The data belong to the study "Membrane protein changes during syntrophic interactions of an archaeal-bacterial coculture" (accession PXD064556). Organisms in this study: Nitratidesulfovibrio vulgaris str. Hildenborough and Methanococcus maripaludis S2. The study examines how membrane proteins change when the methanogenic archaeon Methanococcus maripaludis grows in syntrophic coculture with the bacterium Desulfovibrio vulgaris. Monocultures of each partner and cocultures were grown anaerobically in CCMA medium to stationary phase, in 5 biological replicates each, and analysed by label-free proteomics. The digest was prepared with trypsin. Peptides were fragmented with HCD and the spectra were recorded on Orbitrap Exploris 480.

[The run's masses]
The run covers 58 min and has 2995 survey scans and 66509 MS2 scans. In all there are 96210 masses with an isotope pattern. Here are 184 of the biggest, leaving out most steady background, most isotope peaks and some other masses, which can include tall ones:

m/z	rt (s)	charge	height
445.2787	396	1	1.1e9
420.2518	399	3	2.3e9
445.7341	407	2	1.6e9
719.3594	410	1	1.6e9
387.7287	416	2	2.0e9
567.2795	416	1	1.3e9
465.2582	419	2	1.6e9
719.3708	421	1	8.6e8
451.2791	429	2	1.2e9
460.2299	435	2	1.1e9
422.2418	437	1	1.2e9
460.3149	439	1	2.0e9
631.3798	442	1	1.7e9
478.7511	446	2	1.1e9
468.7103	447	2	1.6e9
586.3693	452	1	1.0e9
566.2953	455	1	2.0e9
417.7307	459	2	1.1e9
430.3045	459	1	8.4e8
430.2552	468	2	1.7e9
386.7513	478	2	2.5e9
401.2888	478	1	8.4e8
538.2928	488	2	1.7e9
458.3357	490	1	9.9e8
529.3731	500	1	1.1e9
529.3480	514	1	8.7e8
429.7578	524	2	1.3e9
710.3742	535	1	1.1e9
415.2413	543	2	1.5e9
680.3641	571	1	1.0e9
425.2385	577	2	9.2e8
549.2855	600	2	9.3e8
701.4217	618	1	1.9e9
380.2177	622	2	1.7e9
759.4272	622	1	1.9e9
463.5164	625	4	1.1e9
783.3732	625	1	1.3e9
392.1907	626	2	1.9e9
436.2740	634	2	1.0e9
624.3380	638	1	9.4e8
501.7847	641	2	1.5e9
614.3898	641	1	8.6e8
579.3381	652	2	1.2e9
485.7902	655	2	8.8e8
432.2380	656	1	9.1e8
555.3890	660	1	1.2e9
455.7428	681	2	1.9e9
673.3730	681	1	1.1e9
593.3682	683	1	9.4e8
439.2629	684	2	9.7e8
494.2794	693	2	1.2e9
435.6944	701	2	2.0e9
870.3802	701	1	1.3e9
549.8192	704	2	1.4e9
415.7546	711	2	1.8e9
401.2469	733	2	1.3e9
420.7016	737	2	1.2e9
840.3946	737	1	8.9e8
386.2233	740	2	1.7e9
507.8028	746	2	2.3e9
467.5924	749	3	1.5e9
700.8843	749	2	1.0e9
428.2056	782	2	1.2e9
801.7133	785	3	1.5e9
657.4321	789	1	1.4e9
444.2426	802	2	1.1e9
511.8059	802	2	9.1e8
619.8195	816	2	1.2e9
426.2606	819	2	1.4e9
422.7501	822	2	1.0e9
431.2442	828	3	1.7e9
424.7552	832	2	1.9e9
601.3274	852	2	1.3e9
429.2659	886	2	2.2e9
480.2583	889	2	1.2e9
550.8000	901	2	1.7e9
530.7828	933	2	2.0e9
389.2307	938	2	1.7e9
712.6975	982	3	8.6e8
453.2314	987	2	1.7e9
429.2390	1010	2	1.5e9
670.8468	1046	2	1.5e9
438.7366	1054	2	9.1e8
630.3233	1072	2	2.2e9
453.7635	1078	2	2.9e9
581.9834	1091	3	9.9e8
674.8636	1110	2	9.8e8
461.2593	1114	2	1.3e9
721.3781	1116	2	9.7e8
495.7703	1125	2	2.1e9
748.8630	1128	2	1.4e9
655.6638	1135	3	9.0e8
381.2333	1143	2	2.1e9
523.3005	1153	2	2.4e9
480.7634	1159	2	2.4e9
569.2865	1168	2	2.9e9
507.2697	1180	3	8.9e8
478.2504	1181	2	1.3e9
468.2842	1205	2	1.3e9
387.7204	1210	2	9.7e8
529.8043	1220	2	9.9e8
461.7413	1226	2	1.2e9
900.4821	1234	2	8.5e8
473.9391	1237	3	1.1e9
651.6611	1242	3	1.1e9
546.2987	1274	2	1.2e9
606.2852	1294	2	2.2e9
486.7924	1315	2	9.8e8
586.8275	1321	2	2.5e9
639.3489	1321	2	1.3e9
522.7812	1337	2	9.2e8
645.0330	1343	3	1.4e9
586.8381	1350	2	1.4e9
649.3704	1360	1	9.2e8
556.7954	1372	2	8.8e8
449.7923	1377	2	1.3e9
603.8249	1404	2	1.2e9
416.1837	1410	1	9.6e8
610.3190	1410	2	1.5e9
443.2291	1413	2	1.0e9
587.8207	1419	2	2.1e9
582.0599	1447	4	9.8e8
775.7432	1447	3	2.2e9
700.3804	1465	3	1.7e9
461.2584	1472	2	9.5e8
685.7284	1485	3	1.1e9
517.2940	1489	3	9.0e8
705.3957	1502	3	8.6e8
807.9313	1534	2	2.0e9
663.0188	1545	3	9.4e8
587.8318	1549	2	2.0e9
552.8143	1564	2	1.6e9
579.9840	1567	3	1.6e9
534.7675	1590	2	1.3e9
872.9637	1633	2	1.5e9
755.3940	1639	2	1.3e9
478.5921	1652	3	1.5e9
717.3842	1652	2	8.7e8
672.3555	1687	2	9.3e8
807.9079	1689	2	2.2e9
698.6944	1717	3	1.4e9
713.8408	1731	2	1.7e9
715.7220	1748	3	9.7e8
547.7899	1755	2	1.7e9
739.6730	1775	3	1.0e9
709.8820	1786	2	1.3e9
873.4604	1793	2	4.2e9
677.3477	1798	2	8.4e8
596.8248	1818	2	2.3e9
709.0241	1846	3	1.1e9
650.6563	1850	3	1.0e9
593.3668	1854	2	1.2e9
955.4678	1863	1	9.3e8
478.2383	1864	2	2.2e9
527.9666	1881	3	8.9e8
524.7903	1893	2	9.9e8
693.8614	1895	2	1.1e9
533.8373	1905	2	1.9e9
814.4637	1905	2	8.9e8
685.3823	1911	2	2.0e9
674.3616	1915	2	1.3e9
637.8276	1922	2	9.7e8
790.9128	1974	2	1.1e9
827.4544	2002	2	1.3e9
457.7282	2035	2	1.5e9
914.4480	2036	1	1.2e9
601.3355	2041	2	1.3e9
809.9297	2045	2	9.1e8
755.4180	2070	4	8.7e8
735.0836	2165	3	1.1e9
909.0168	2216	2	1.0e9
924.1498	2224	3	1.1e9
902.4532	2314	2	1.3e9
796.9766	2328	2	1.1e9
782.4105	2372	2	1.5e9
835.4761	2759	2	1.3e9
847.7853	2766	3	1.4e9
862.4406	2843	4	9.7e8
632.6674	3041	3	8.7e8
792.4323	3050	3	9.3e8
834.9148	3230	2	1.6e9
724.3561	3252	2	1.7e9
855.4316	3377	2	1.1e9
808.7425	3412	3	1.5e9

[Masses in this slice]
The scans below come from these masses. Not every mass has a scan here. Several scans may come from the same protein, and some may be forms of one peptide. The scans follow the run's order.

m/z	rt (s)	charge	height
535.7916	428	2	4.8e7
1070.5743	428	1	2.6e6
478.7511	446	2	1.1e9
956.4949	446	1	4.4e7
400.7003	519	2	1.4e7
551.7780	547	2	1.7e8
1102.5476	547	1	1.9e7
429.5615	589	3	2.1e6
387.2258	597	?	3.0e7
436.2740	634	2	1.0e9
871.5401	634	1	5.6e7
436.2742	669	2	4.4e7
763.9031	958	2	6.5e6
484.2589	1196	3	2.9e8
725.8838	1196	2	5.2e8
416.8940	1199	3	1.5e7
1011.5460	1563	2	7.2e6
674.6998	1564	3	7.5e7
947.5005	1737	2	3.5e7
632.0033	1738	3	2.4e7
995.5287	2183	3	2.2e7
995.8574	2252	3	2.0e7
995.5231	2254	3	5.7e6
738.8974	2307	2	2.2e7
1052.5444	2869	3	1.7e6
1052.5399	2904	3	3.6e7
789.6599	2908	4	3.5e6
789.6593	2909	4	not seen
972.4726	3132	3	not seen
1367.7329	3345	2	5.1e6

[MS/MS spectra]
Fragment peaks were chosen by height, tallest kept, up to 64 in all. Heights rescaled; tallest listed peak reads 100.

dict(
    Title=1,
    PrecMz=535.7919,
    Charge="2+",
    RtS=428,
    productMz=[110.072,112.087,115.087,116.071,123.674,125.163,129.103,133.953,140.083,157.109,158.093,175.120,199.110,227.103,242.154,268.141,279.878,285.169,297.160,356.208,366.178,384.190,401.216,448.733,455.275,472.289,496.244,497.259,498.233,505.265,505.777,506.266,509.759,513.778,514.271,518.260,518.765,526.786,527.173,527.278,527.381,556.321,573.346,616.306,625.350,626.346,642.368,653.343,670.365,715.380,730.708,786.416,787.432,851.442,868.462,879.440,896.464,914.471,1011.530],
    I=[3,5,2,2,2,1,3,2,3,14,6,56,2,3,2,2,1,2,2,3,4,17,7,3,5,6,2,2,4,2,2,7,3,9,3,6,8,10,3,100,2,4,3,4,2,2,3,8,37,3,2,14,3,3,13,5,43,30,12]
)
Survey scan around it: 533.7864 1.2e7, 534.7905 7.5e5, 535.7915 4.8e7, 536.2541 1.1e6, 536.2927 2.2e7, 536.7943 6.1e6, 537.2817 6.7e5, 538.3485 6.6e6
Rank 1: RQAVTNPER
Confidence in the match: almost certain, 99%
Protein: Chaperone protein DnaK (dnaK, Q72DW8, Nitratidesulfovibrio vulgaris)
Peak labels:
175.12  y1 +R
401.22  y3 +PE
616.31  y5 +TN
715.38  y6 +V
786.42  y7 +A
914.47  y8 +Q
285.17  b2 +RQ
356.21  b3 +A
455.28  b4 +V
556.32  b5 +T
670.37  b6 +N
896.46  b8 +PE
448.73  b8^2
157.11  y1-H2O
158.09  y1-NH3
384.19  y3-NH3
498.23  y4-NH3
268.14  b2-NH3
653.34  b6-NH3
879.44  b8-NH3
642.37  a6
868.46  a8
526.79  precursor-H2O^2
527.28  precursor-NH3^2
199.11  int(PE-CO)
227.10  int(PE)
112.09  imm. R-NH3

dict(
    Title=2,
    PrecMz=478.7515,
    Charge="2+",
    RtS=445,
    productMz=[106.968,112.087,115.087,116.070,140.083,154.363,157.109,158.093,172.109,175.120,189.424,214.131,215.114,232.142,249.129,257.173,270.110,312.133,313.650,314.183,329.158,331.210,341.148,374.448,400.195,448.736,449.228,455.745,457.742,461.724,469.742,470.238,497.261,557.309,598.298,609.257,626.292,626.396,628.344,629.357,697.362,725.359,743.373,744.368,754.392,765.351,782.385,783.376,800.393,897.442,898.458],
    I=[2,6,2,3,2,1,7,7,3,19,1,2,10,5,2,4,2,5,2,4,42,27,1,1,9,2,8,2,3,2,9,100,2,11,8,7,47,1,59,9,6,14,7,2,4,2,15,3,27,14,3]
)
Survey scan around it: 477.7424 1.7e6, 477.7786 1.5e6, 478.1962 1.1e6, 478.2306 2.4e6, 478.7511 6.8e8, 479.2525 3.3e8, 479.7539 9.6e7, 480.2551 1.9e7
Rank 1: RGDAPEVGR
Confidence in the match: almost certain, 99%
Protein: Chaperone protein DnaK (dnaK, Q72DW8, Nitratidesulfovibrio vulgaris)
Peak labels:
175.12  y1 +R
232.14  y2 +G
331.21  y3 +V
557.31  y5 +PE
628.34  y6 +A
743.37  y7 +D
800.39  y8 +G
214.13  b2 +RG
329.16  b3 +D
400.20  b4 +A
249.13  b5^2 +P
626.29  b6 +E
313.65  b6^2
725.36  b7 +V
782.39  b8 +G
157.11  y1-H2O
158.09  y1-NH3
215.11  y2-NH3
314.18  y3-NH3
312.13  b3-NH3
765.35  b8-NH3
598.30  a6
697.36  a7
754.39  a8
469.74  precursor-H2O^2
470.24  precursor-NH3^2
341.15  int(GDAP)
112.09  imm. R-NH3

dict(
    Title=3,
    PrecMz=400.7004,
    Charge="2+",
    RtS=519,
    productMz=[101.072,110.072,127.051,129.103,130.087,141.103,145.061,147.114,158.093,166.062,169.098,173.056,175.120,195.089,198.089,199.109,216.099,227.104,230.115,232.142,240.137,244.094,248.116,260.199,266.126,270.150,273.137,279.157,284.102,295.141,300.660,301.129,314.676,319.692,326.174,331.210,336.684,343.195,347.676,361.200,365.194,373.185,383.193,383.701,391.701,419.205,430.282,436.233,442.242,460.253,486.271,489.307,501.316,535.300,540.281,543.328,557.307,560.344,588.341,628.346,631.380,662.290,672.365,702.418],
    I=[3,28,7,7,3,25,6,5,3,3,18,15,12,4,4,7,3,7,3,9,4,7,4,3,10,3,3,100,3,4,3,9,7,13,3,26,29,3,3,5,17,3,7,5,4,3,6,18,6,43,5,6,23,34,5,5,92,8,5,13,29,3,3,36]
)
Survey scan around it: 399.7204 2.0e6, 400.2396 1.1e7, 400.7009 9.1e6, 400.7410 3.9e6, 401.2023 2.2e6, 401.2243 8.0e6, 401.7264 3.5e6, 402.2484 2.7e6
Relative to scan 2, the neutral mass is about 156.10 Da lighter. The peaks in common include scan 2's y1, y2, y3, y5 and y6. Moved by the same mass: scan 2's b3 to 173.06 (b2 here), b4 to 244.09 (b3 here).
Rank 1: GDAPEVGR
Confidence in the match: almost certain, 99%
Protein: Chaperone protein DnaK (dnaK, Q72DW8, Nitratidesulfovibrio vulgaris)
Peak labels:
175.12  y1 +R
232.14  y2 +G
331.21  y3 +V
460.25  y4 +E
557.31  y5 +P
279.16  y5^2
628.35  y6 +A
314.68  y6^2
173.06  b2 +GD
244.09  b3 +A
158.09  y1-NH3
442.24  y4-H2O
540.28  y5-NH3
270.15  y5-H2O^2
145.06  a2
216.10  a3
141.10  int(AP-CO)
169.10  int(AP)
199.11  int(PE-CO)
227.10  int(PE)
326.17  int(PEV)
383.19  int(PEVG)
Probably mixed in: AGHVNFR, charge 2, m/z 400.71; its peaks: b3 266.13, b4 365.19, y3 436.23, y4 535.30, y5 672.37

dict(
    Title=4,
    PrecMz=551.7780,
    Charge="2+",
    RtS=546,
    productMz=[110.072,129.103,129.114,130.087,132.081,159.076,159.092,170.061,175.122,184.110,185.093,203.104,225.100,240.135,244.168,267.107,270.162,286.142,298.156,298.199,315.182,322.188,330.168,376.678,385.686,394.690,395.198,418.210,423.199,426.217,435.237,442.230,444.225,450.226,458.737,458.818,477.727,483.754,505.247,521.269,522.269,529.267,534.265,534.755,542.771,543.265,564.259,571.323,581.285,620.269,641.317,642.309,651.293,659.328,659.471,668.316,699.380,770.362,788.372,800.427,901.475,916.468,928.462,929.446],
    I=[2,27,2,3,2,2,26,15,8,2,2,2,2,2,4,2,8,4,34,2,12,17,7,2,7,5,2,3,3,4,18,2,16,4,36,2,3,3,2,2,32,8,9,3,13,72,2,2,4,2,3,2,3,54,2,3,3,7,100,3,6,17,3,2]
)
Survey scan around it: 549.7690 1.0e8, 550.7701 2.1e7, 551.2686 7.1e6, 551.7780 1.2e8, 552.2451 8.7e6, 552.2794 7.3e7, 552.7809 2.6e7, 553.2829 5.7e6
Rank 1: WKEHSPYR
Confidence in the match: almost certain, 99%
Protein: Chaperone protein DnaK (dnaK, Q72DW8, Nitratidesulfovibrio vulgaris)
Peak labels:
175.12  y1 +R
435.24  y3 +PY
522.27  y4 +S
659.33  y5 +H
330.17  y5^2
788.37  y6 +E
394.69  y6^2
916.47  y7 +K
458.74  y7^2
315.18  b2 +WK
444.23  b3 +E
581.29  b4 +H
668.32  b5 +S
418.21  y3-NH3
505.25  y4-NH3
641.32  y5-H2O
770.36  y6-H2O
385.69  y6-H2O^2
450.23  y7-NH3^2
298.16  b2-NH3
426.22  b3-H2O
564.26  b4-NH3
651.29  b5-NH3
542.77  precursor-H2O^2
543.27  precursor-NH3^2
185.09  int(SP)
225.10  int(HS)
110.07  imm. H
129.11  imm. R
159.09  imm. W

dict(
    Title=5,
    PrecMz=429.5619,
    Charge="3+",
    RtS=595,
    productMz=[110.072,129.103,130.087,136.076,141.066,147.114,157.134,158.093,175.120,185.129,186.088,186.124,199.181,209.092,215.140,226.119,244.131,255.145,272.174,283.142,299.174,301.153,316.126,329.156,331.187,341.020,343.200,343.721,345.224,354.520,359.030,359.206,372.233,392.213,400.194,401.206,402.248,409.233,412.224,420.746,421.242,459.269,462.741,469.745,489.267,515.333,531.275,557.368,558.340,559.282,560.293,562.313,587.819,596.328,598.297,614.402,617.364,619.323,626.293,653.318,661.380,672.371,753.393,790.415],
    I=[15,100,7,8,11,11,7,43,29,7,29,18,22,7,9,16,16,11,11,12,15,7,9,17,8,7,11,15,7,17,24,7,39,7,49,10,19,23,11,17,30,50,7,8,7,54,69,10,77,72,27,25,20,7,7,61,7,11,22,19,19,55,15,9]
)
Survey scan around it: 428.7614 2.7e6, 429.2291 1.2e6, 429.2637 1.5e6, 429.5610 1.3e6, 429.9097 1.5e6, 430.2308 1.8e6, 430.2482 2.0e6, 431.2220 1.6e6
Rank 1: RGDAPEVGRW(+15.99)K
Confidence in the match: about even, 40%
Runners-up: something unlisted, about even, 60%
Protein: Chaperone protein DnaK (dnaK, Q72DW8, Nitratidesulfovibrio vulgaris), if the peptide is right
Peak labels:
147.11  y1 +K
562.31  y4 +GRW(+15.99)
661.38  y5 +V
331.19  y5^2
790.42  y6 +E
329.16  b3 +RGD
400.19  b4 +A
626.29  b6 +PE
469.75  b9^2 +VGR
129.10  y1-H2O
130.09  y1-NH3
598.30  a6

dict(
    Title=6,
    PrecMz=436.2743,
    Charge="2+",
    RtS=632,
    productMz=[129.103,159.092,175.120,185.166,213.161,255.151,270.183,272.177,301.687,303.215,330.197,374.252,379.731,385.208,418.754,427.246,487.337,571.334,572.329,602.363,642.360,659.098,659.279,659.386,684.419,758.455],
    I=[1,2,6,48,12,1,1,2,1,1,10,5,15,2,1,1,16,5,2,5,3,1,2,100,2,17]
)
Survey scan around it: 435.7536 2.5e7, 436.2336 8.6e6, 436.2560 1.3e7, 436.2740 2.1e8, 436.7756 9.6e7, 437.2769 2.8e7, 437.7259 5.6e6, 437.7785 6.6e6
Rank 1: LVGDIAKR
Confidence in the match: almost certain, 99%
Protein: Chaperone protein DnaK (dnaK, Q72DW8, Nitratidesulfovibrio vulgaris)
Peak labels:
175.12  y1 +R
303.22  y2 +K
374.25  y3 +A
487.34  y4 +I
602.36  y5 +D
301.69  y5^2
659.39  y6 +G
330.20  y6^2
758.46  y7 +V
379.73  y7^2
213.16  b2 +LV
270.18  b3 +G
385.21  b4 +D
642.36  y6-NH3
185.17  a2

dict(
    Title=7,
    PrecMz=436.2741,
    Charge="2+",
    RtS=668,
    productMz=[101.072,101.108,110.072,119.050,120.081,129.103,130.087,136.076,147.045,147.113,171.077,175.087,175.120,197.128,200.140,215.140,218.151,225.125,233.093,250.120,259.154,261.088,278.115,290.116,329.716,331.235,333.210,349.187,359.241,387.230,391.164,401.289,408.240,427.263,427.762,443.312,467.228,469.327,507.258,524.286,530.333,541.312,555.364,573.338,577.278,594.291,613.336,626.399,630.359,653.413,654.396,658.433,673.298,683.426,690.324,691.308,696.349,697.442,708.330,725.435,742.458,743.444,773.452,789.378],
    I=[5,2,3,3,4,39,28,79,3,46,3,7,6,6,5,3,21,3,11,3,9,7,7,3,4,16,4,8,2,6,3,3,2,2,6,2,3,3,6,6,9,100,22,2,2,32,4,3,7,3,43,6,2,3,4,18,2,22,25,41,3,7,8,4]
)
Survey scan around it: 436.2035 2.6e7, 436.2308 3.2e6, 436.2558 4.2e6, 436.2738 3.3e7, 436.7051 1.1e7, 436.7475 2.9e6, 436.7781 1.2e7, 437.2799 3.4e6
Rank 1: RLVGDIAK
Confidence in the match: less likely, 35%
Runners-up: something unlisted, more likely than not, 65%
Protein: Chaperone protein DnaK (dnaK, Q72DW8, Nitratidesulfovibrio vulgaris), if the peptide is right
Peak labels:
147.11  y1 +K
218.15  y2 +A
331.24  y3 +I
541.31  b5
654.40  b6 +I
725.44  b7 +A
129.10  y1-H2O
130.09  y1-NH3
200.14  y2-H2O
524.29  b5-NH3
626.40  a6
697.44  a7
427.76  precursor-NH3^2
101.11  imm. K

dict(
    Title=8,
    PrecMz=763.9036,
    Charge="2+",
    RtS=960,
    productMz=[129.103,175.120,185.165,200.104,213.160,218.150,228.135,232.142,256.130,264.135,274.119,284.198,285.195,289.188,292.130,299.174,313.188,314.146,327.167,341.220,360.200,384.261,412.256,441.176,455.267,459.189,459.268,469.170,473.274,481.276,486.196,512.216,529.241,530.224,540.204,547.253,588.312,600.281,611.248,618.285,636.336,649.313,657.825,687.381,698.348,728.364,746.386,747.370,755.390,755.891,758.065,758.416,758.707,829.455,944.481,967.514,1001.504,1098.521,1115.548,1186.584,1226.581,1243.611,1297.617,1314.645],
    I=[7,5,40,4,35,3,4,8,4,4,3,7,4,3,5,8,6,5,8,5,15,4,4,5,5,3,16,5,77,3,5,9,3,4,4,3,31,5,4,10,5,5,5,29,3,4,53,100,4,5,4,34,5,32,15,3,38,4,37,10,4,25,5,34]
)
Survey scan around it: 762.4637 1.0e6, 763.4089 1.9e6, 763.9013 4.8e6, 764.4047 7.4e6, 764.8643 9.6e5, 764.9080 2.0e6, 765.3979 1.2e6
Rank 1: IVAGANGDAAVEVQGR
Confidence in the match: almost certain, 99%
Protein: Chaperone protein DnaK (dnaK, Q72DW8, Nitratidesulfovibrio vulgaris)
Peak labels:
175.12  y1 +R
232.14  y2 +G
360.20  y3 +Q
459.27  y4 +V
588.31  y5 +E
687.38  y6 +V
758.42  y7 +A
829.46  y8 +A
944.48  y9 +D
1001.50  y10 +G
1115.55  y11 +N
1186.58  y12 +A
1243.61  y13 +G
1314.65  y14 +A
657.83  y14^2
213.16  b2 +IV
284.20  b3 +A
341.22  b4 +G
412.26  b5 +A
698.35  b8 +NGD
1098.52  y11-NH3
1226.58  y13-NH3
1297.62  y14-NH3
649.31  y14-NH3^2
185.17  a2
384.26  a5
755.39  precursor-NH3^2
200.10  int(AGA)
228.14  int(VQ)
299.17  int(VAGA)
314.15  int(AGAN)
755.89  precursor-NH3^2+i

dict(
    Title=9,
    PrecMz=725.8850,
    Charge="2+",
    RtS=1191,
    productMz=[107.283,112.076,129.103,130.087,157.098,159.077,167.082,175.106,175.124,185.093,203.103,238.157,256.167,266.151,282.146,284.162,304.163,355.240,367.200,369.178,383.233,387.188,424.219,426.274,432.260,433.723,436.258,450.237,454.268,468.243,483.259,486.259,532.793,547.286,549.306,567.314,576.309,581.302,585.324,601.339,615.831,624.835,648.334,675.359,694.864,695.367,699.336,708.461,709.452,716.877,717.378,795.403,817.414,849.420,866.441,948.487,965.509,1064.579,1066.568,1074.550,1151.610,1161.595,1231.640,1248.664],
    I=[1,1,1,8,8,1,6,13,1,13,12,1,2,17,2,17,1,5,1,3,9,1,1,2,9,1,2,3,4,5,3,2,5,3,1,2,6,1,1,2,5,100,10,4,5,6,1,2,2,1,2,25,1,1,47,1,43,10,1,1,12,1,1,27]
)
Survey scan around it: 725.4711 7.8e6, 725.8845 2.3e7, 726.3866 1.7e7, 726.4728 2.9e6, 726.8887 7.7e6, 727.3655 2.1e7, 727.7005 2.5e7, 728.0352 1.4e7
Rank 1: TTPSVVAFTDKER
Confidence in the match: almost certain, 99%
Protein: Chaperone protein DnaK (dnaK, Q72DW8, Nitratidesulfovibrio vulgaris)
Peak labels:
304.16  y2 +ER
432.26  y3 +K
547.29  y4 +D
648.33  y5 +T
795.40  y6 +F
866.44  y7 +A
433.72  y7^2
965.51  y8 +V
483.26  y8^2
1064.58  y9 +V
532.79  y9^2
1151.61  y10 +S
576.31  y10^2
1248.66  y11 +P
624.84  y11^2
675.36  y12^2 +T
203.10  b2 +TT
387.19  b4 +PS
486.26  b5 +V
585.32  b6 +V
849.42  y7-NH3
948.49  y8-NH3
1231.64  y11-NH3
615.83  y11-H2O^2
185.09  b2-H2O
282.15  b3-H2O
369.18  b4-H2O
468.24  b5-H2O
567.31  b6-H2O
175.11  a2
716.88  precursor-H2O^2
266.15  int(PSV-H2O)
284.16  int(PSV)
383.23  int(PSVV)
454.27  int(PSVVA)
601.34  int(PSVVAF)
717.38  precursor-H2O^2+i

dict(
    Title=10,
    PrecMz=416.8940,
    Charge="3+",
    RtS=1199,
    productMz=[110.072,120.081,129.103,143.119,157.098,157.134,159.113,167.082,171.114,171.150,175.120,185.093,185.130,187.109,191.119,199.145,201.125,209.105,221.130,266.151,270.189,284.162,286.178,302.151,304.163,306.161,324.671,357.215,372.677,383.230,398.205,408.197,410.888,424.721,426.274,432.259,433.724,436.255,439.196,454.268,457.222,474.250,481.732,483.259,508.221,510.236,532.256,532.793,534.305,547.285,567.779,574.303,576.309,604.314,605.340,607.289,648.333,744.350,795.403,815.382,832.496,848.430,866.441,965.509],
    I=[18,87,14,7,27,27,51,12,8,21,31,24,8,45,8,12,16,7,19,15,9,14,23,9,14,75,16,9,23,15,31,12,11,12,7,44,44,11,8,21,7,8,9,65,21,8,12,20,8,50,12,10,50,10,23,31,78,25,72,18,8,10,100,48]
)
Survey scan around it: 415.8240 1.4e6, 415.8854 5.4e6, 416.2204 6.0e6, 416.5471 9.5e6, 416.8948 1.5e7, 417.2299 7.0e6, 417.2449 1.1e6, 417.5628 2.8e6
Relative to scan 9, this peptide measures about 202.10 Da lighter. Shared peaks include scan 9's y5, y6, y7, y7^2, y8, y8^2, y9^2 and y10^2. Shifted by that mass: that scan's b4 to 185.09 (b2 here), b5 to 284.16 (b3 here), b6 to 383.23 (b4 here).
Rank 1: PSVVAFTDKER
Confidence in the match: almost certain, 99%
Protein: Chaperone protein DnaK (dnaK, Q72DW8, Nitratidesulfovibrio vulgaris)
Peak labels:
175.12  y1 +R
304.16  y2 +E
432.26  y3 +K
547.29  y4 +D
648.33  y5 +T
324.67  y5^2
795.40  y6 +F
398.21  y6^2
866.44  y7 +A
433.72  y7^2
965.51  y8 +V
483.26  y8^2
532.79  y9^2 +V
576.31  y10^2 +S
185.09  b2 +PS
284.16  b3 +V
383.23  b4 +V
454.27  b5 +A
848.43  y7-H2O
424.72  y7-H2O^2
474.25  y8-H2O^2
167.08  b2-H2O
266.15  b3-H2O
436.26  b5-H2O
157.10  a2
426.27  a5
410.89  precursor-H2O^3
143.12  int(VA-CO)
159.11  int(SV-CO)
171.11  int(VA)
171.15  int(VV-CO)
187.11  int(SV)
199.15  int(VV)
286.18  int(SVV)
357.22  int(SVVA)
120.08  imm. F

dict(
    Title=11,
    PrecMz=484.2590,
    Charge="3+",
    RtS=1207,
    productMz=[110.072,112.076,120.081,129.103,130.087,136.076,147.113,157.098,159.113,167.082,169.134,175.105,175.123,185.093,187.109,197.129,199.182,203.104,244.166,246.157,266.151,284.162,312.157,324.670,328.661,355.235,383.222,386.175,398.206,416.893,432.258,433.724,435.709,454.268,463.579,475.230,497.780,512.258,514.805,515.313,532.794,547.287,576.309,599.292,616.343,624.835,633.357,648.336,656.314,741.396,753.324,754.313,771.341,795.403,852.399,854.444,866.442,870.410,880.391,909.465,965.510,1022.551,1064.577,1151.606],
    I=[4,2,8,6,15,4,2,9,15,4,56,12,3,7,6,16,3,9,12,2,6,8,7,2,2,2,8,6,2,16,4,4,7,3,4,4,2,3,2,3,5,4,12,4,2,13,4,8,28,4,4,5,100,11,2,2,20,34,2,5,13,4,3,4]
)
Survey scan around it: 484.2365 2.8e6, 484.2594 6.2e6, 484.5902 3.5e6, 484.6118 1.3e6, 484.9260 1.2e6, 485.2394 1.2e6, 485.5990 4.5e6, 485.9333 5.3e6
Same neutral mass as scan 9, at another charge and at about the same time. Shared peaks include that scan's y7, y7^2, y8, y9, y9^2, y10, y10^2 and y11^2.
Rank 1: TTPSVVAFTDKER
Confidence in the match: almost certain, 99%
Protein: Chaperone protein DnaK (dnaK, Q72DW8, Nitratidesulfovibrio vulgaris)
Peak labels:
432.26  y3 +KER
547.29  y4 +D
648.34  y5 +T
324.67  y5^2
795.40  y6 +F
398.21  y6^2
866.44  y7 +A
433.72  y7^2
965.51  y8 +V
1064.58  y9 +V
532.79  y9^2
1151.61  y10 +S
576.31  y10^2
624.84  y11^2 +P
416.89  y11^3
203.10  b2 +TT
185.09  b2-H2O
266.15  int(PSV-H2O)
284.16  int(PSV)
454.27  int(PSVVA)
120.08  imm. F

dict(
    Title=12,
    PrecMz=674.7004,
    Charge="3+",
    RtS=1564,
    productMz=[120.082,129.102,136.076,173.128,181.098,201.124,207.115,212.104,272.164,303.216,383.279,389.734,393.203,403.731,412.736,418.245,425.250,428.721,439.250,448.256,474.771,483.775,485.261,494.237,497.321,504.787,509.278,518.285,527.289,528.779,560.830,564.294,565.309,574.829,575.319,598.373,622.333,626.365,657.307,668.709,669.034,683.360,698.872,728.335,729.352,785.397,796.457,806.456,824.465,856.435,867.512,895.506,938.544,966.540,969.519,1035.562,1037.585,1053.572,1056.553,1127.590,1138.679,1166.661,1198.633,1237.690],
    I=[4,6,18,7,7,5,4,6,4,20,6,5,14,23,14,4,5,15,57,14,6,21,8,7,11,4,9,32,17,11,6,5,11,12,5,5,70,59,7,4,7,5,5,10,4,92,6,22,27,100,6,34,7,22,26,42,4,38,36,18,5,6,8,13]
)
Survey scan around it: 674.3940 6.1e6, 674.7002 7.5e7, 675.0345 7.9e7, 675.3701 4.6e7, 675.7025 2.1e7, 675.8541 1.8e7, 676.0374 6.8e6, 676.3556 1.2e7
Rank 1: RIINEPTAASLAYGFDRK
Confidence in the match: almost certain, 99%
Protein: Chaperone protein DnaK (dnaK, Q72DW8, Nitratidesulfovibrio vulgaris)
Peak labels:
303.22  y2 +RK
418.25  y3 +D
565.31  y4 +F
622.33  y5 +G
785.40  y6 +Y
393.20  y6^2
856.44  y7 +A
428.72  y7^2
969.52  y8 +L
485.26  y8^2
1056.55  y9 +S
528.78  y9^2
1127.59  y10 +A
564.29  y10^2
1198.63  y11 +A
698.87  y13^2 +PT
383.28  b3 +RII
497.32  b4 +N
626.37  b5 +E
824.47  b7 +PT
412.74  b7^2
895.51  b8 +A
448.26  b8^2
966.54  b9 +A
483.78  b9^2
1053.57  b10 +S
527.29  b10^2
1166.66  b11 +L
1237.69  b12 +A
129.10  y1-H2O
806.46  b7-H2O
403.73  b7-H2O^2
439.25  b8-H2O^2
474.77  b9-H2O^2
1035.56  b10-H2O
518.29  b10-H2O^2
574.83  b11-H2O^2
575.32  b11-NH3^2
598.37  a5
867.51  a8
938.54  a9
173.13  int(SL-CO)
201.12  int(SL)
272.16  int(ASL)
120.08  imm. F
136.08  imm. Y

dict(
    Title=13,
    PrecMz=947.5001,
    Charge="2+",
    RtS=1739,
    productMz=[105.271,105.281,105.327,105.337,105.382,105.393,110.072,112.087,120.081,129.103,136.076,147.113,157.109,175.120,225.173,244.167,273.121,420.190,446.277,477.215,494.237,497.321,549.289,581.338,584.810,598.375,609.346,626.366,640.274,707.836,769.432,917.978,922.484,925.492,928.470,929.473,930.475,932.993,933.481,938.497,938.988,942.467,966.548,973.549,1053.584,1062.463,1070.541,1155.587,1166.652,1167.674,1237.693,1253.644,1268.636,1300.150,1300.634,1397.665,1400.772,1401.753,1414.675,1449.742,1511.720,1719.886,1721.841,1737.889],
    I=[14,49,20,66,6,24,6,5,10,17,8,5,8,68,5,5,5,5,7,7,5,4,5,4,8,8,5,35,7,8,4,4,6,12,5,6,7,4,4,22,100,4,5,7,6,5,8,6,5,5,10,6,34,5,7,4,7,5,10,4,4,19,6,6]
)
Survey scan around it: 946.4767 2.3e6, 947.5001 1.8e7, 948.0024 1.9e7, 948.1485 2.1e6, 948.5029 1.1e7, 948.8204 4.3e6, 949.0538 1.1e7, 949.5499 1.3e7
Relative to scan 12, this peptide measures about 128.09 Da lighter. The peaks in common include scan 12's b4, b5, b9, b10, b11 and b12. Shifted by that mass: scan 12's y2 to 175.12 (y1 here), y5 to 494.24 (y4 here), y9 to 928.47 (y8 here), y11 to 1070.54 (y10 here).
Rank 1: RIINEPTAASLAYGFDR
Confidence in the match: almost certain, 99%
Protein: Chaperone protein DnaK (dnaK, Q72DW8, Nitratidesulfovibrio vulgaris)
Peak labels:
175.12  y1 +R
494.24  y4 +GFD
928.47  y8
1070.54  y10 +AA
1268.64  y12 +PT
1397.67  y13 +E
1511.72  y14 +N
1737.89  y16 +II
497.32  b4
626.37  b5 +E
966.55  b9
1053.58  b10 +S
1166.65  b11 +L
1237.69  b12 +A
1400.77  b13 +Y
1719.89  b16 +GFD
157.11  y1-H2O
273.12  y2-NH3
420.19  y3-NH3
477.22  y4-NH3
640.27  y5-NH3
609.35  b5-NH3
598.38  a5
938.50  precursor-H2O^2
938.99  precursor-NH3^2
112.09  imm. R-NH3
120.08  imm. F
136.08  imm. Y

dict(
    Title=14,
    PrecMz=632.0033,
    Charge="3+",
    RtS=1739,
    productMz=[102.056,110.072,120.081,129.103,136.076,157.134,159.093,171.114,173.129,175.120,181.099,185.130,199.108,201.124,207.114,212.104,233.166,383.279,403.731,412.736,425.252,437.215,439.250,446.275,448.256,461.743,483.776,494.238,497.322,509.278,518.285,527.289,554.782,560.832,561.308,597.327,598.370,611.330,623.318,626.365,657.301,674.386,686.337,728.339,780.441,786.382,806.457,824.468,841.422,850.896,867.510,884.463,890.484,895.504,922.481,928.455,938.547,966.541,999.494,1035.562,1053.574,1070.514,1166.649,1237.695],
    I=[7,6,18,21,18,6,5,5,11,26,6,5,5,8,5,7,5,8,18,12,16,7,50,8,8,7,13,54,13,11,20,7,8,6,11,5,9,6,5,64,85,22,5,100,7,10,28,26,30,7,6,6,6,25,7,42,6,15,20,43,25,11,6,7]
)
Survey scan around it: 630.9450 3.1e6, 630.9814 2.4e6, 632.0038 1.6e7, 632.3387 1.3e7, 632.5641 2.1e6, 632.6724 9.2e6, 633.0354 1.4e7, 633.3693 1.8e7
The same neutral mass as scan 13, at another charge and at about the same time. Shared peaks include that scan's b5, b9, b10, b11, b12, y1, y4 and y8.
Rank 1: RIINEPTAASLAYGFDR
Confidence in the match: almost certain, 99%
Protein: Chaperone protein DnaK (dnaK, Q72DW8, Nitratidesulfovibrio vulgaris)
Peak labels:
175.12  y1 +R
437.22  y3 +FD
494.24  y4 +G
657.30  y5 +Y
728.34  y6 +A
841.42  y7 +L
928.46  y8 +S
999.49  y9 +A
383.28  b3 +RII
497.32  b4 +N
626.37  b5 +E
824.47  b7 +PT
412.74  b7^2
895.50  b8 +A
448.26  b8^2
966.54  b9 +A
483.78  b9^2
1053.57  b10 +S
527.29  b10^2
1166.65  b11 +L
1237.70  b12 +A
806.46  b7-H2O
403.73  b7-H2O^2
439.25  b8-H2O^2
1035.56  b10-H2O
518.29  b10-H2O^2
598.37  a5
867.51  a8
938.55  a9
157.13  int(LA-CO)
171.11  int(PT-CO)
173.13  int(SL-CO)
181.10  int(PT-H2O)
185.13  int(LA)
199.11  int(PT)
201.12  int(SL)
102.06  imm. E
120.08  imm. F
136.08  imm. Y

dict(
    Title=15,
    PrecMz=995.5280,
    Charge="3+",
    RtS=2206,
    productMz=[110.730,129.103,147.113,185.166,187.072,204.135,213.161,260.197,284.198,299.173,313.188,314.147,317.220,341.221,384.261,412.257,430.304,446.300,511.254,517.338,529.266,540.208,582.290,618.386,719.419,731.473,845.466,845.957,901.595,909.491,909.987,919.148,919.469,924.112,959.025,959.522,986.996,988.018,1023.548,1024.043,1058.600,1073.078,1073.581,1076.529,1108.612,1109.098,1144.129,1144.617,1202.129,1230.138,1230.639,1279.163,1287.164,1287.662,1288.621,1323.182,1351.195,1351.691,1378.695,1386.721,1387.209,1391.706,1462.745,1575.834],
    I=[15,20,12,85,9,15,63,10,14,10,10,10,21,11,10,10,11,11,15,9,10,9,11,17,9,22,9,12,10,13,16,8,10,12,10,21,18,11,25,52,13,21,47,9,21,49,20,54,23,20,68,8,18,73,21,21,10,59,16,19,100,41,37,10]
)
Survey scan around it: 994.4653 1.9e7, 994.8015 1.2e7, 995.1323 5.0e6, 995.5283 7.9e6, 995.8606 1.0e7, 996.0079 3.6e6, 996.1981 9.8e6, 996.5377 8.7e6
Against scan 8, the neutral mass is about 1457.77 Da heavier. Recurring here: scan 8's b2, b3, b4 and b5. Shifted by that mass, divided by the ion's charge: that scan's y14^2 to 1386.72 (y28^2 here).
Rank 1: IVAGANGDAAVEVQGRPYSAPEISAMILGK
Confidence in the match: almost certain, 99%
Protein: Chaperone protein DnaK (dnaK, Q72DW8, Nitratidesulfovibrio vulgaris)
Peak labels:
147.11  y1 +K
204.14  y2 +G
317.22  y3 +L
430.30  y4 +I
719.42  y7 +SAM
1058.60  y10 +PEI
845.47  y16^2
909.49  y17^2 +Q
959.03  y18^2 +V
1023.55  y19^2 +E
1073.08  y20^2 +V
1108.61  y21^2 +A
1144.13  y22^2 +A
1230.14  y24^2 +GD
1287.16  y25^2 +N
1351.20  y27^2 +GA
1386.72  y28^2 +A
213.16  b2 +IV
284.20  b3 +A
341.22  b4 +G
412.26  b5 +A
129.10  y1-H2O
919.47  b19-H2O^2
185.17  a2
384.26  a5
299.17  int(VAGA)
314.15  int(AGAN)
909.99  y17^2+i
959.52  y18^2+i
1024.04  y19^2+i
1073.58  y20^2+i

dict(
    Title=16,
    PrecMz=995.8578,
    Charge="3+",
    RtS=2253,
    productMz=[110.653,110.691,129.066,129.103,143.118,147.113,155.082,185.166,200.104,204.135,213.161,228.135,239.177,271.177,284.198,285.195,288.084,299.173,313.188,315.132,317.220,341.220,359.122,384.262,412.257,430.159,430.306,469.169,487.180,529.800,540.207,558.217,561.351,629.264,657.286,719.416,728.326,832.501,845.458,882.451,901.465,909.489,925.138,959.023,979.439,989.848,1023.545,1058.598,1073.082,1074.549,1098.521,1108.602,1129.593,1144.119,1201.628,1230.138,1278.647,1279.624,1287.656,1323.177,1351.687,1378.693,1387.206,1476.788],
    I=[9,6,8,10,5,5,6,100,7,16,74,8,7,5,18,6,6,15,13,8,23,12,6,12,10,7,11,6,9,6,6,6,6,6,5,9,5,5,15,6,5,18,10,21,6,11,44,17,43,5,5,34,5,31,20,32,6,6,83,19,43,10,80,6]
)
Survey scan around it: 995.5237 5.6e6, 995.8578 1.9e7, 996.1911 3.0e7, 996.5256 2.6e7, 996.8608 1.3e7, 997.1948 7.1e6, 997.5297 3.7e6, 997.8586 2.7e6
Against scan 15, the neutral mass is about 0.99 Da heavier. The peaks in common include that scan's y16^2, y17^2, y18^2, y19^2, y20^2, y21^2, y22^2 and y24^2. Shifted by that mass, divided by the ion's charge: that scan's y25^2 to 1287.66, y27^2 to 1351.69, y28^2 to 1387.21.
Rank 1: IVAGAN(+0.98)GDAAVEVQGRPYSAPEISAMILGK
Confidence in the match: almost certain, 99%
Protein: Chaperone protein DnaK (dnaK, Q72DW8, Nitratidesulfovibrio vulgaris)
Peak labels:
147.11  y1 +K
204.14  y2 +G
317.22  y3 +L
430.31  y4 +I
561.35  y5 +M
719.42  y7 +SA
832.50  y8 +I
1058.60  y10 +PE
529.80  y10^2
1476.79  y14
845.46  y16^2 +GR
909.49  y17^2 +Q
959.02  y18^2 +V
1023.55  y19^2 +E
1073.08  y20^2 +V
1108.60  y21^2 +A
1144.12  y22^2 +A
1201.63  y23^2 +D
1230.14  y24^2 +G
1287.66  y25^2 +N(+0.98)
1323.18  y26^2 +A
1351.69  y27^2 +G
901.47  y27^3
1387.21  y28^2 +A
925.14  y28^3
213.16  b2 +IV
284.20  b3 +A
341.22  b4 +G
412.26  b5 +A
129.10  y1-H2O
1378.69  y28-NH3^2
1279.62  b14-NH3
185.17  a2
384.26  a5
989.85  precursor-H2O^3
129.07  int(AG)
200.10  int(AGA)
228.14  int(VQ)
288.08  int(N(+0.98)GD)
299.17  int(VAGA)
315.13  int(AGAN(+0.98))
359.12  int(AN(+0.98)GD)

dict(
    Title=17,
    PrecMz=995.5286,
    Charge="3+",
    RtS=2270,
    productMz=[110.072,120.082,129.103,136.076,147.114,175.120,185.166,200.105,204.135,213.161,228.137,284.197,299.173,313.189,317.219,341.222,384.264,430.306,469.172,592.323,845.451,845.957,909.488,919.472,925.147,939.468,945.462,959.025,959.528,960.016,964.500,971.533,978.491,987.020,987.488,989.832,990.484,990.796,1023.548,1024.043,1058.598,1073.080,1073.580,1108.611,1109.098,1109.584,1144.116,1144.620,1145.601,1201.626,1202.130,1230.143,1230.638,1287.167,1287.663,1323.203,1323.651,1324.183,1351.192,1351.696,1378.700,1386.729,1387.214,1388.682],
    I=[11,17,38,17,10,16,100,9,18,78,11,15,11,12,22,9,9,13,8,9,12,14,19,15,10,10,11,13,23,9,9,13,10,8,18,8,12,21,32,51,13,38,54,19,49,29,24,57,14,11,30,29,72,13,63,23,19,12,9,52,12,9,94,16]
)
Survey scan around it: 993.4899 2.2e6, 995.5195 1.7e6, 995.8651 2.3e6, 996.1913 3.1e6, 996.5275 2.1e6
Same precursor as scan 15. Recurring here: that scan's y19^2, y20^2, y21^2, y22^2, y24^2, y25^2, y27^2 and y28^2.
Rank 1: IVAGANGDAAVEVQGRPYSAPEISAMILGK
Confidence in the match: almost certain, 99%
Protein: Chaperone protein DnaK (dnaK, Q72DW8, Nitratidesulfovibrio vulgaris)
Peak labels:
147.11  y1 +K
204.14  y2 +G
317.22  y3 +L
430.31  y4 +I
1058.60  y10
845.45  y16^2
909.49  y17^2 +Q
959.03  y18^2 +V
1023.55  y19^2 +E
1073.08  y20^2 +V
1108.61  y21^2 +A
1144.12  y22^2 +A
1201.63  y23^2 +D
1230.14  y24^2 +G
1287.17  y25^2 +N
1351.19  y27^2 +GA
1386.73  y28^2 +A
213.16  b2 +IV
284.20  b3 +A
341.22  b4 +G
129.10  y1-H2O
919.47  b19-H2O^2
185.17  a2
200.11  int(AGA)
228.14  int(VAG)
299.17  int(VAGA)
136.08  imm. Y
845.96  y16^2+i
959.53  y18^2+i
1024.04  y19^2+i
1073.58  y20^2+i
1144.62  y22^2+i
1202.13  y23^2+i
1230.64  y24^2+i

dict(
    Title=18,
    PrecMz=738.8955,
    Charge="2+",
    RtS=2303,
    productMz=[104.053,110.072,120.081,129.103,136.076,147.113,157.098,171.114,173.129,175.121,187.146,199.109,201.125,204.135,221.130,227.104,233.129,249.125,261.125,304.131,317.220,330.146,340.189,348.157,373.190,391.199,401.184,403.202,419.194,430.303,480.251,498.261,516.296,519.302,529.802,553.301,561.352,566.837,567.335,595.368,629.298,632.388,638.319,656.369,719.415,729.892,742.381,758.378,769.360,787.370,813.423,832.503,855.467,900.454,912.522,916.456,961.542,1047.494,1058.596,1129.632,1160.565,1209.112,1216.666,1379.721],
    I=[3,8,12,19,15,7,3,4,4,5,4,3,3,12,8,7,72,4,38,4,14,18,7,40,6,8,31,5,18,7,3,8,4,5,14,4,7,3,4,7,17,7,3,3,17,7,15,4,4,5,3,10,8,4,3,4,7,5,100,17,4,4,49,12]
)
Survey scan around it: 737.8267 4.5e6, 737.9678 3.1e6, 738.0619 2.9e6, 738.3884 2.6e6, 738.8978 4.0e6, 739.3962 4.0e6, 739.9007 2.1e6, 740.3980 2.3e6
Compared with scan 15, the neutral mass is about 1507.79 Da lighter. Shared peaks include scan 15's y1, y2, y3, y4, y7 and y10.
Rank 1: PYSAPEISAMILGK
Confidence in the match: almost certain, 99%
Protein: Chaperone protein DnaK (dnaK, Q72DW8, Nitratidesulfovibrio vulgaris)
Peak labels:
147.11  y1 +K
204.14  y2 +G
317.22  y3 +L
430.30  y4 +I
632.39  y6 +AM
719.42  y7 +S
832.50  y8 +I
961.54  y9 +E
1058.60  y10 +P
529.80  y10^2
1129.63  y11 +A
1216.67  y12 +S
1379.72  y13 +Y
261.13  b2 +PY
348.16  b3 +S
419.19  b4 +A
758.38  b7 +PEI
1047.49  b10 +SAM
1160.57  b11 +I
129.10  y1-H2O
330.15  b3-H2O
401.18  b4-H2O
233.13  a2
391.20  a4
729.89  precursor-H2O^2
171.11  int(LG)
173.13  int(IS-CO)
199.11  int(PE-CO)
201.13  int(IS)
227.10  int(PE)
340.19  int(PEI)
403.20  int(ISAM)
498.26  int(PEISA)
629.30  int(PEISAM)
104.05  imm. M
136.08  imm. Y

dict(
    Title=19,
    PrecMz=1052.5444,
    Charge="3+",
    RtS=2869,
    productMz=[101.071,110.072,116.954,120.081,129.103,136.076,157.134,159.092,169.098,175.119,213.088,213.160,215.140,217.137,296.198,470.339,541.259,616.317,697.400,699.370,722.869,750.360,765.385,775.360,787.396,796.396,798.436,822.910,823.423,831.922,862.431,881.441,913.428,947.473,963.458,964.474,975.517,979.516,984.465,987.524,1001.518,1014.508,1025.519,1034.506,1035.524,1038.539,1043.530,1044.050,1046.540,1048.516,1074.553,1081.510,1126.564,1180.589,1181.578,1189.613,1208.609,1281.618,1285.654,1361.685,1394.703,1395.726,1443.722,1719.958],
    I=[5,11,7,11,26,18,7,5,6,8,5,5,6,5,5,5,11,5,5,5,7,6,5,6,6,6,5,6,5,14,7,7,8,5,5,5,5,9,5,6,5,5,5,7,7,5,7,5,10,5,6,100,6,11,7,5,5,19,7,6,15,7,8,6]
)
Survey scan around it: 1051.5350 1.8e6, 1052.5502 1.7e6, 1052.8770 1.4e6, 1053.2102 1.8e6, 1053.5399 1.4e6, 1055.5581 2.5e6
Rank 1: LKADAEAYLGETVTEAVITVPAYFNDAQR
Confidence in the match: almost certain, 99%
Protein: Chaperone protein DnaK (dnaK, Q72DW8, Nitratidesulfovibrio vulgaris)
Peak labels:
175.12  y1 +R
750.36  y6
913.43  y7 +Y
984.47  y8 +A
1081.51  y9 +P
541.26  y9^2
1180.59  y10 +V
1281.62  y11 +T
1394.70  y12 +I
947.47  y17^2
699.37  b7
862.43  b8 +Y
975.52  b9 +L
1361.69  b13
796.40  b15^2 +TE
831.92  b16^2 +A
881.44  b17^2 +V
296.20  b3-NH3
1014.51  b10-H2O
722.87  b14-H2O^2
787.40  b15-H2O^2
822.91  b16-H2O^2
979.52  b19-H2O^2
1046.54  precursor-H2O^3
169.10  int(PA)
213.16  int(VI)
215.14  int(IT)
101.07  imm. Q
120.08  imm. F
136.08  imm. Y

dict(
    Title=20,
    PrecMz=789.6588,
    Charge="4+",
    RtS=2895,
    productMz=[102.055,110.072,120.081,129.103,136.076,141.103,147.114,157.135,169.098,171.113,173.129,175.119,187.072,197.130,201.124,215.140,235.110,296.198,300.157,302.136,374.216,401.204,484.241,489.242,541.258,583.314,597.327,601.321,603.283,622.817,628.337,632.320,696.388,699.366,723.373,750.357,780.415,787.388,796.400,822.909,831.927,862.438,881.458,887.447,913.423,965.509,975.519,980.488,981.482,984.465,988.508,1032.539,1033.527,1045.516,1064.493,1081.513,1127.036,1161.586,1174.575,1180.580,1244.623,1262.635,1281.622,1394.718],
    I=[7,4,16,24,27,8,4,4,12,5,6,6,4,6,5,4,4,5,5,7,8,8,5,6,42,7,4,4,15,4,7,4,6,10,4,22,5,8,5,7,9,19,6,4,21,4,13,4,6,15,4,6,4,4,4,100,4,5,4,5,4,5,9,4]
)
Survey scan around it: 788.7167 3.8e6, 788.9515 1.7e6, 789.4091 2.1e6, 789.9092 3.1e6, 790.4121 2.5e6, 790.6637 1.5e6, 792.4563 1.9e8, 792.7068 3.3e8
Same neutral mass as scan 19, at another charge and at about the same time. The peaks in common include that scan's y6, y7, y8, y9, y9^2, y10, y11 and y12.
Rank 1: LKADAEAYLGETVTEAVITVPAYFNDAQR
Confidence in the match: almost certain, 99%
Protein: Chaperone protein DnaK (dnaK, Q72DW8, Nitratidesulfovibrio vulgaris)
Peak labels:
175.12  y1 +R
374.22  y3 +AQ
489.24  y4 +D
603.28  y5 +N
750.36  y6 +F
913.42  y7 +Y
984.47  y8 +A
1081.51  y9 +P
541.26  y9^2
1180.58  y10 +V
1281.62  y11 +T
1394.72  y12 +I
628.34  b6
699.37  b7 +A
862.44  b8 +Y
975.52  b9 +L
1032.54  b10 +G
1161.59  b11 +E
1262.64  b12 +T
796.40  b15^2 +VTE
831.93  b16^2 +A
881.46  b17^2 +V
988.51  b19^2 +IT
1064.49  y9-NH3
632.32  y11-H2O^2
296.20  b3-NH3
1244.62  b12-H2O
622.82  b12-H2O^2
723.37  b14-NH3^2
787.39  b15-H2O^2
822.91  b16-H2O^2
141.10  int(PA-CO)
169.10  int(PA)
171.11  int(LG)
173.13  int(TV-CO)
187.07  int(AD)
197.13  int(VP)
201.12  int(TV)
215.14  int(IT)
235.11  int(AY)
300.16  int(LGE)
302.14  int(TEA)
401.20  int(LGET)
102.06  imm. E
120.08  imm. F
136.08  imm. Y

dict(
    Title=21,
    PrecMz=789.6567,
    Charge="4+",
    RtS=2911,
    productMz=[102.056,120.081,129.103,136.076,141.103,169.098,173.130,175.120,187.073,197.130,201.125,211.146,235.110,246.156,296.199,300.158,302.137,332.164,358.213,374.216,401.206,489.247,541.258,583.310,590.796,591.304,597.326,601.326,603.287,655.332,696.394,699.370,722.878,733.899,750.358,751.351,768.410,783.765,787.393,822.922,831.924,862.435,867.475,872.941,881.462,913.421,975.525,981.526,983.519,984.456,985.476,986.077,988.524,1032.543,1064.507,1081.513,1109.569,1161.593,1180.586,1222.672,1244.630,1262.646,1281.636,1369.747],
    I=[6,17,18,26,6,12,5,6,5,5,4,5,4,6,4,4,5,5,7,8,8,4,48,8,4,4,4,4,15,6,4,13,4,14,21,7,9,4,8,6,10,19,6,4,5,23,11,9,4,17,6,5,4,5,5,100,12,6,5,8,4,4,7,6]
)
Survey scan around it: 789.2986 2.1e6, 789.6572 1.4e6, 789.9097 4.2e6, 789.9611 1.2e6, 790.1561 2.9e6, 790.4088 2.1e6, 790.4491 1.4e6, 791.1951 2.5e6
The same precursor as scan 20 and at about the same time. The peaks in common include that scan's y5, y6, y7, y8, y9, y9^2, y10 and y11.
Rank 1: LKADAEAYLGETVTEAVITVPAYFNDAQR
Confidence in the match: almost certain, 99%
Protein: Chaperone protein DnaK (dnaK, Q72DW8, Nitratidesulfovibrio vulgaris)
Peak labels:
175.12  y1 +R
374.22  y3 +AQ
489.25  y4 +D
603.29  y5 +N
750.36  y6 +F
913.42  y7 +Y
984.46  y8 +A
1081.51  y9 +P
541.26  y9^2
1180.59  y10 +V
590.80  y10^2
1281.64  y11 +T
699.37  b7
862.44  b8 +Y
975.53  b9 +L
1032.54  b10 +G
1161.59  b11 +E
1262.65  b12 +T
831.92  b16^2
881.46  b17^2 +V
988.52  b19^2 +IT
1064.51  y9-NH3
296.20  b3-NH3
1244.63  b12-H2O
722.88  b14-H2O^2
787.39  b15-H2O^2
822.92  b16-H2O^2
872.94  b17-NH3^2
141.10  int(PA-CO)
169.10  int(PA)
173.13  int(TV-CO)
187.07  int(AD)
197.13  int(VP)
201.13  int(TV)
235.11  int(AY)
300.16  int(LGE)
302.14  int(TEA)
332.16  int(PAY)
401.21  int(LGET)
102.06  imm. E
120.08  imm. F
136.08  imm. Y
Probably mixed in: LPFIQNVIFFDAR, charge 2, m/z 790.45; its peaks: b2 211.15, y2 246.16, b3 358.21, y6 768.41, y7 867.48, y8 981.53, y10 1222.67

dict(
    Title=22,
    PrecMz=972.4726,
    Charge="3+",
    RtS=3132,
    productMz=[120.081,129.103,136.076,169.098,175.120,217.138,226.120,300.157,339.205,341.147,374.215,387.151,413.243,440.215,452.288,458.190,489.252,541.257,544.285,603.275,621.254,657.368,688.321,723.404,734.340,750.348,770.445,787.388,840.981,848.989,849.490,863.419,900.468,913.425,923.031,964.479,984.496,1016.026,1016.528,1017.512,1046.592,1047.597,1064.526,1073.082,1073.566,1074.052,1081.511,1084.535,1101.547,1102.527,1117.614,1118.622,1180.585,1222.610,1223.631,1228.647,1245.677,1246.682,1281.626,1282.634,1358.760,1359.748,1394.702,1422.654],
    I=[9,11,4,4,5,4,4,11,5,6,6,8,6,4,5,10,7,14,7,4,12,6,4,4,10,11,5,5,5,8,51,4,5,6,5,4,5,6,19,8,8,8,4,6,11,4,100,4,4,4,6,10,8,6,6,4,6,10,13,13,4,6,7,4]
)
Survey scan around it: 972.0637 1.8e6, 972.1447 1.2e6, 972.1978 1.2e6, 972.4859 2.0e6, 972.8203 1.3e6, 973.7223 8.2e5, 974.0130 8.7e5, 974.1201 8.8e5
Rank 1: ADAEAYLGETVTEAVITVPAYFNDAQR as its M+1 isotope
Confidence in the match: highly likely, 90%
Protein: Chaperone protein DnaK (dnaK, Q72DW8, Nitratidesulfovibrio vulgaris)
Peak labels:
175.12  y1 +R
374.22  y3 +AQ
603.28  y5 +ND
750.35  y6 +F
913.43  y7 +Y
1081.51  y9 +PA
541.26  y9^2
1180.59  y10 +V
1281.63  y11 +T
1394.70  y12 +I
387.15  b4
458.19  b5 +A
621.25  b6 +Y
734.34  b7 +L
300.16  int(LGE)
413.24  int(EAVI)
120.08  imm. F
136.08  imm. Y
1282.63  y11+i

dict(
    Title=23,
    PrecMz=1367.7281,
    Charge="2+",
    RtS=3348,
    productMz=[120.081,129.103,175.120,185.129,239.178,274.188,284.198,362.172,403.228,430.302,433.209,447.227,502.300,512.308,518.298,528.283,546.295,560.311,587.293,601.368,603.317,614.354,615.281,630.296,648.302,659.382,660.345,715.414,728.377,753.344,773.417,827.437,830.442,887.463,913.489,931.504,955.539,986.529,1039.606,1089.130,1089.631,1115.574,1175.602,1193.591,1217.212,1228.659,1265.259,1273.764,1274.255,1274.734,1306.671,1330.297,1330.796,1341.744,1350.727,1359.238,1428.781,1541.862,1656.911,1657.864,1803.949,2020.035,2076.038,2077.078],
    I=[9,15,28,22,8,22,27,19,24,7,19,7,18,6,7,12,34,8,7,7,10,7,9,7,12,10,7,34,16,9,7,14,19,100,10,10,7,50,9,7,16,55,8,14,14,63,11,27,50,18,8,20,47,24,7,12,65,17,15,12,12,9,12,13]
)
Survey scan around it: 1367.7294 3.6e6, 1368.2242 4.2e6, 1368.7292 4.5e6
Rank 1: IAVFDLGGGTFDISILEVGDNVVEVR
Confidence in the match: almost certain, 99%
Protein: Chaperone protein DnaK (dnaK, Q72DW8, Nitratidesulfovibrio vulgaris)
Peak labels:
175.12  y1 +R
274.19  y2 +V
403.23  y3 +E
502.30  y4 +V
601.37  y5 +V
715.41  y6 +N
887.46  y8 +GD
986.53  y9 +V
1115.57  y10 +E
1228.66  y11 +L
1341.74  y12 +I
1428.78  y13 +S
1541.86  y14 +I
1803.95  y16 +FD
185.13  b2 +IA
284.20  b3 +V
546.30  b5 +FD
659.38  b6 +L
773.42  b8 +GG
830.44  b9 +G
1193.59  b12 +TFD
1306.67  b13 +I
2020.04  b20
528.28  b5-H2O
913.49  b10-H2O
518.30  a5
362.17  int(VFD)
433.21  int(AVFD)
120.08  imm. F

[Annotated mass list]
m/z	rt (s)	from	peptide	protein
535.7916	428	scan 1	RQAVTNPER	dnaK
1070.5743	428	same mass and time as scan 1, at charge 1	RQAVTNPER	dnaK
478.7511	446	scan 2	RGDAPEVGR	dnaK
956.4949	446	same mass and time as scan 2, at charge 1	RGDAPEVGR	dnaK
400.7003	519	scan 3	GDAPEVGR	dnaK
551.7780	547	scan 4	WKEHSPYR	dnaK
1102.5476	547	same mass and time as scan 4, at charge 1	WKEHSPYR	dnaK
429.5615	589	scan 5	RGDAPEVGRW(+15.99)K (only a guess)	dnaK, if the peptide is right
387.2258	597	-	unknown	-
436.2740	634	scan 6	LVGDIAKR	dnaK
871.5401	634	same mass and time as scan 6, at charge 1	LVGDIAKR	dnaK
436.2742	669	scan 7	RLVGDIAK (only a guess)	dnaK, if the peptide is right
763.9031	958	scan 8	IVAGANGDAAVEVQGR	dnaK
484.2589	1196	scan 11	TTPSVVAFTDKER	dnaK
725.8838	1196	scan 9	TTPSVVAFTDKER	dnaK
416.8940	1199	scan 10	PSVVAFTDKER	dnaK
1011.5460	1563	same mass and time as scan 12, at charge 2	RIINEPTAASLAYGFDRK	dnaK
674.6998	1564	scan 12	RIINEPTAASLAYGFDRK	dnaK
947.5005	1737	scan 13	RIINEPTAASLAYGFDR	dnaK
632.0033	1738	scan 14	RIINEPTAASLAYGFDR	dnaK
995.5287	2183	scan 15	IVAGANGDAAVEVQGRPYSAPEISAMILGK	dnaK
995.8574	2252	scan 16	IVAGAN(+0.98)GDAAVEVQGRPYSAPEISAMILGK	dnaK
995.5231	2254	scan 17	IVAGANGDAAVEVQGRPYSAPEISAMILGK	dnaK
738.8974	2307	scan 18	PYSAPEISAMILGK	dnaK
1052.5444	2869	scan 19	LKADAEAYLGETVTEAVITVPAYFNDAQR	dnaK
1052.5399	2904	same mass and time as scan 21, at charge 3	LKADAEAYLGETVTEAVITVPAYFNDAQR	dnaK
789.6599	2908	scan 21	LKADAEAYLGETVTEAVITVPAYFNDAQR	dnaK
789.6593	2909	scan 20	LKADAEAYLGETVTEAVITVPAYFNDAQR	dnaK
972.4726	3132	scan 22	ADAEAYLGETVTEAVITVPAYFNDAQR as its M+1 isotope	dnaK
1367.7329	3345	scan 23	IAVFDLGGGTFDISILEVGDNVVEVR	dnaK

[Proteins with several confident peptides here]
- Scans 1, 2, 3, 4, 6, 8, 9, 10, 11, 12, 13, 14, 15, 16, 17, 18, 19, 20, 21, 22 and 23: 15 peptides of Chaperone protein DnaK (dnaK, Q72DW8, Nitratidesulfovibrio vulgaris). These scans cover residues 35-63, 75-150, 166-183 and 188-213 of its 636 residues. Scans 5 and 7 may belong here too.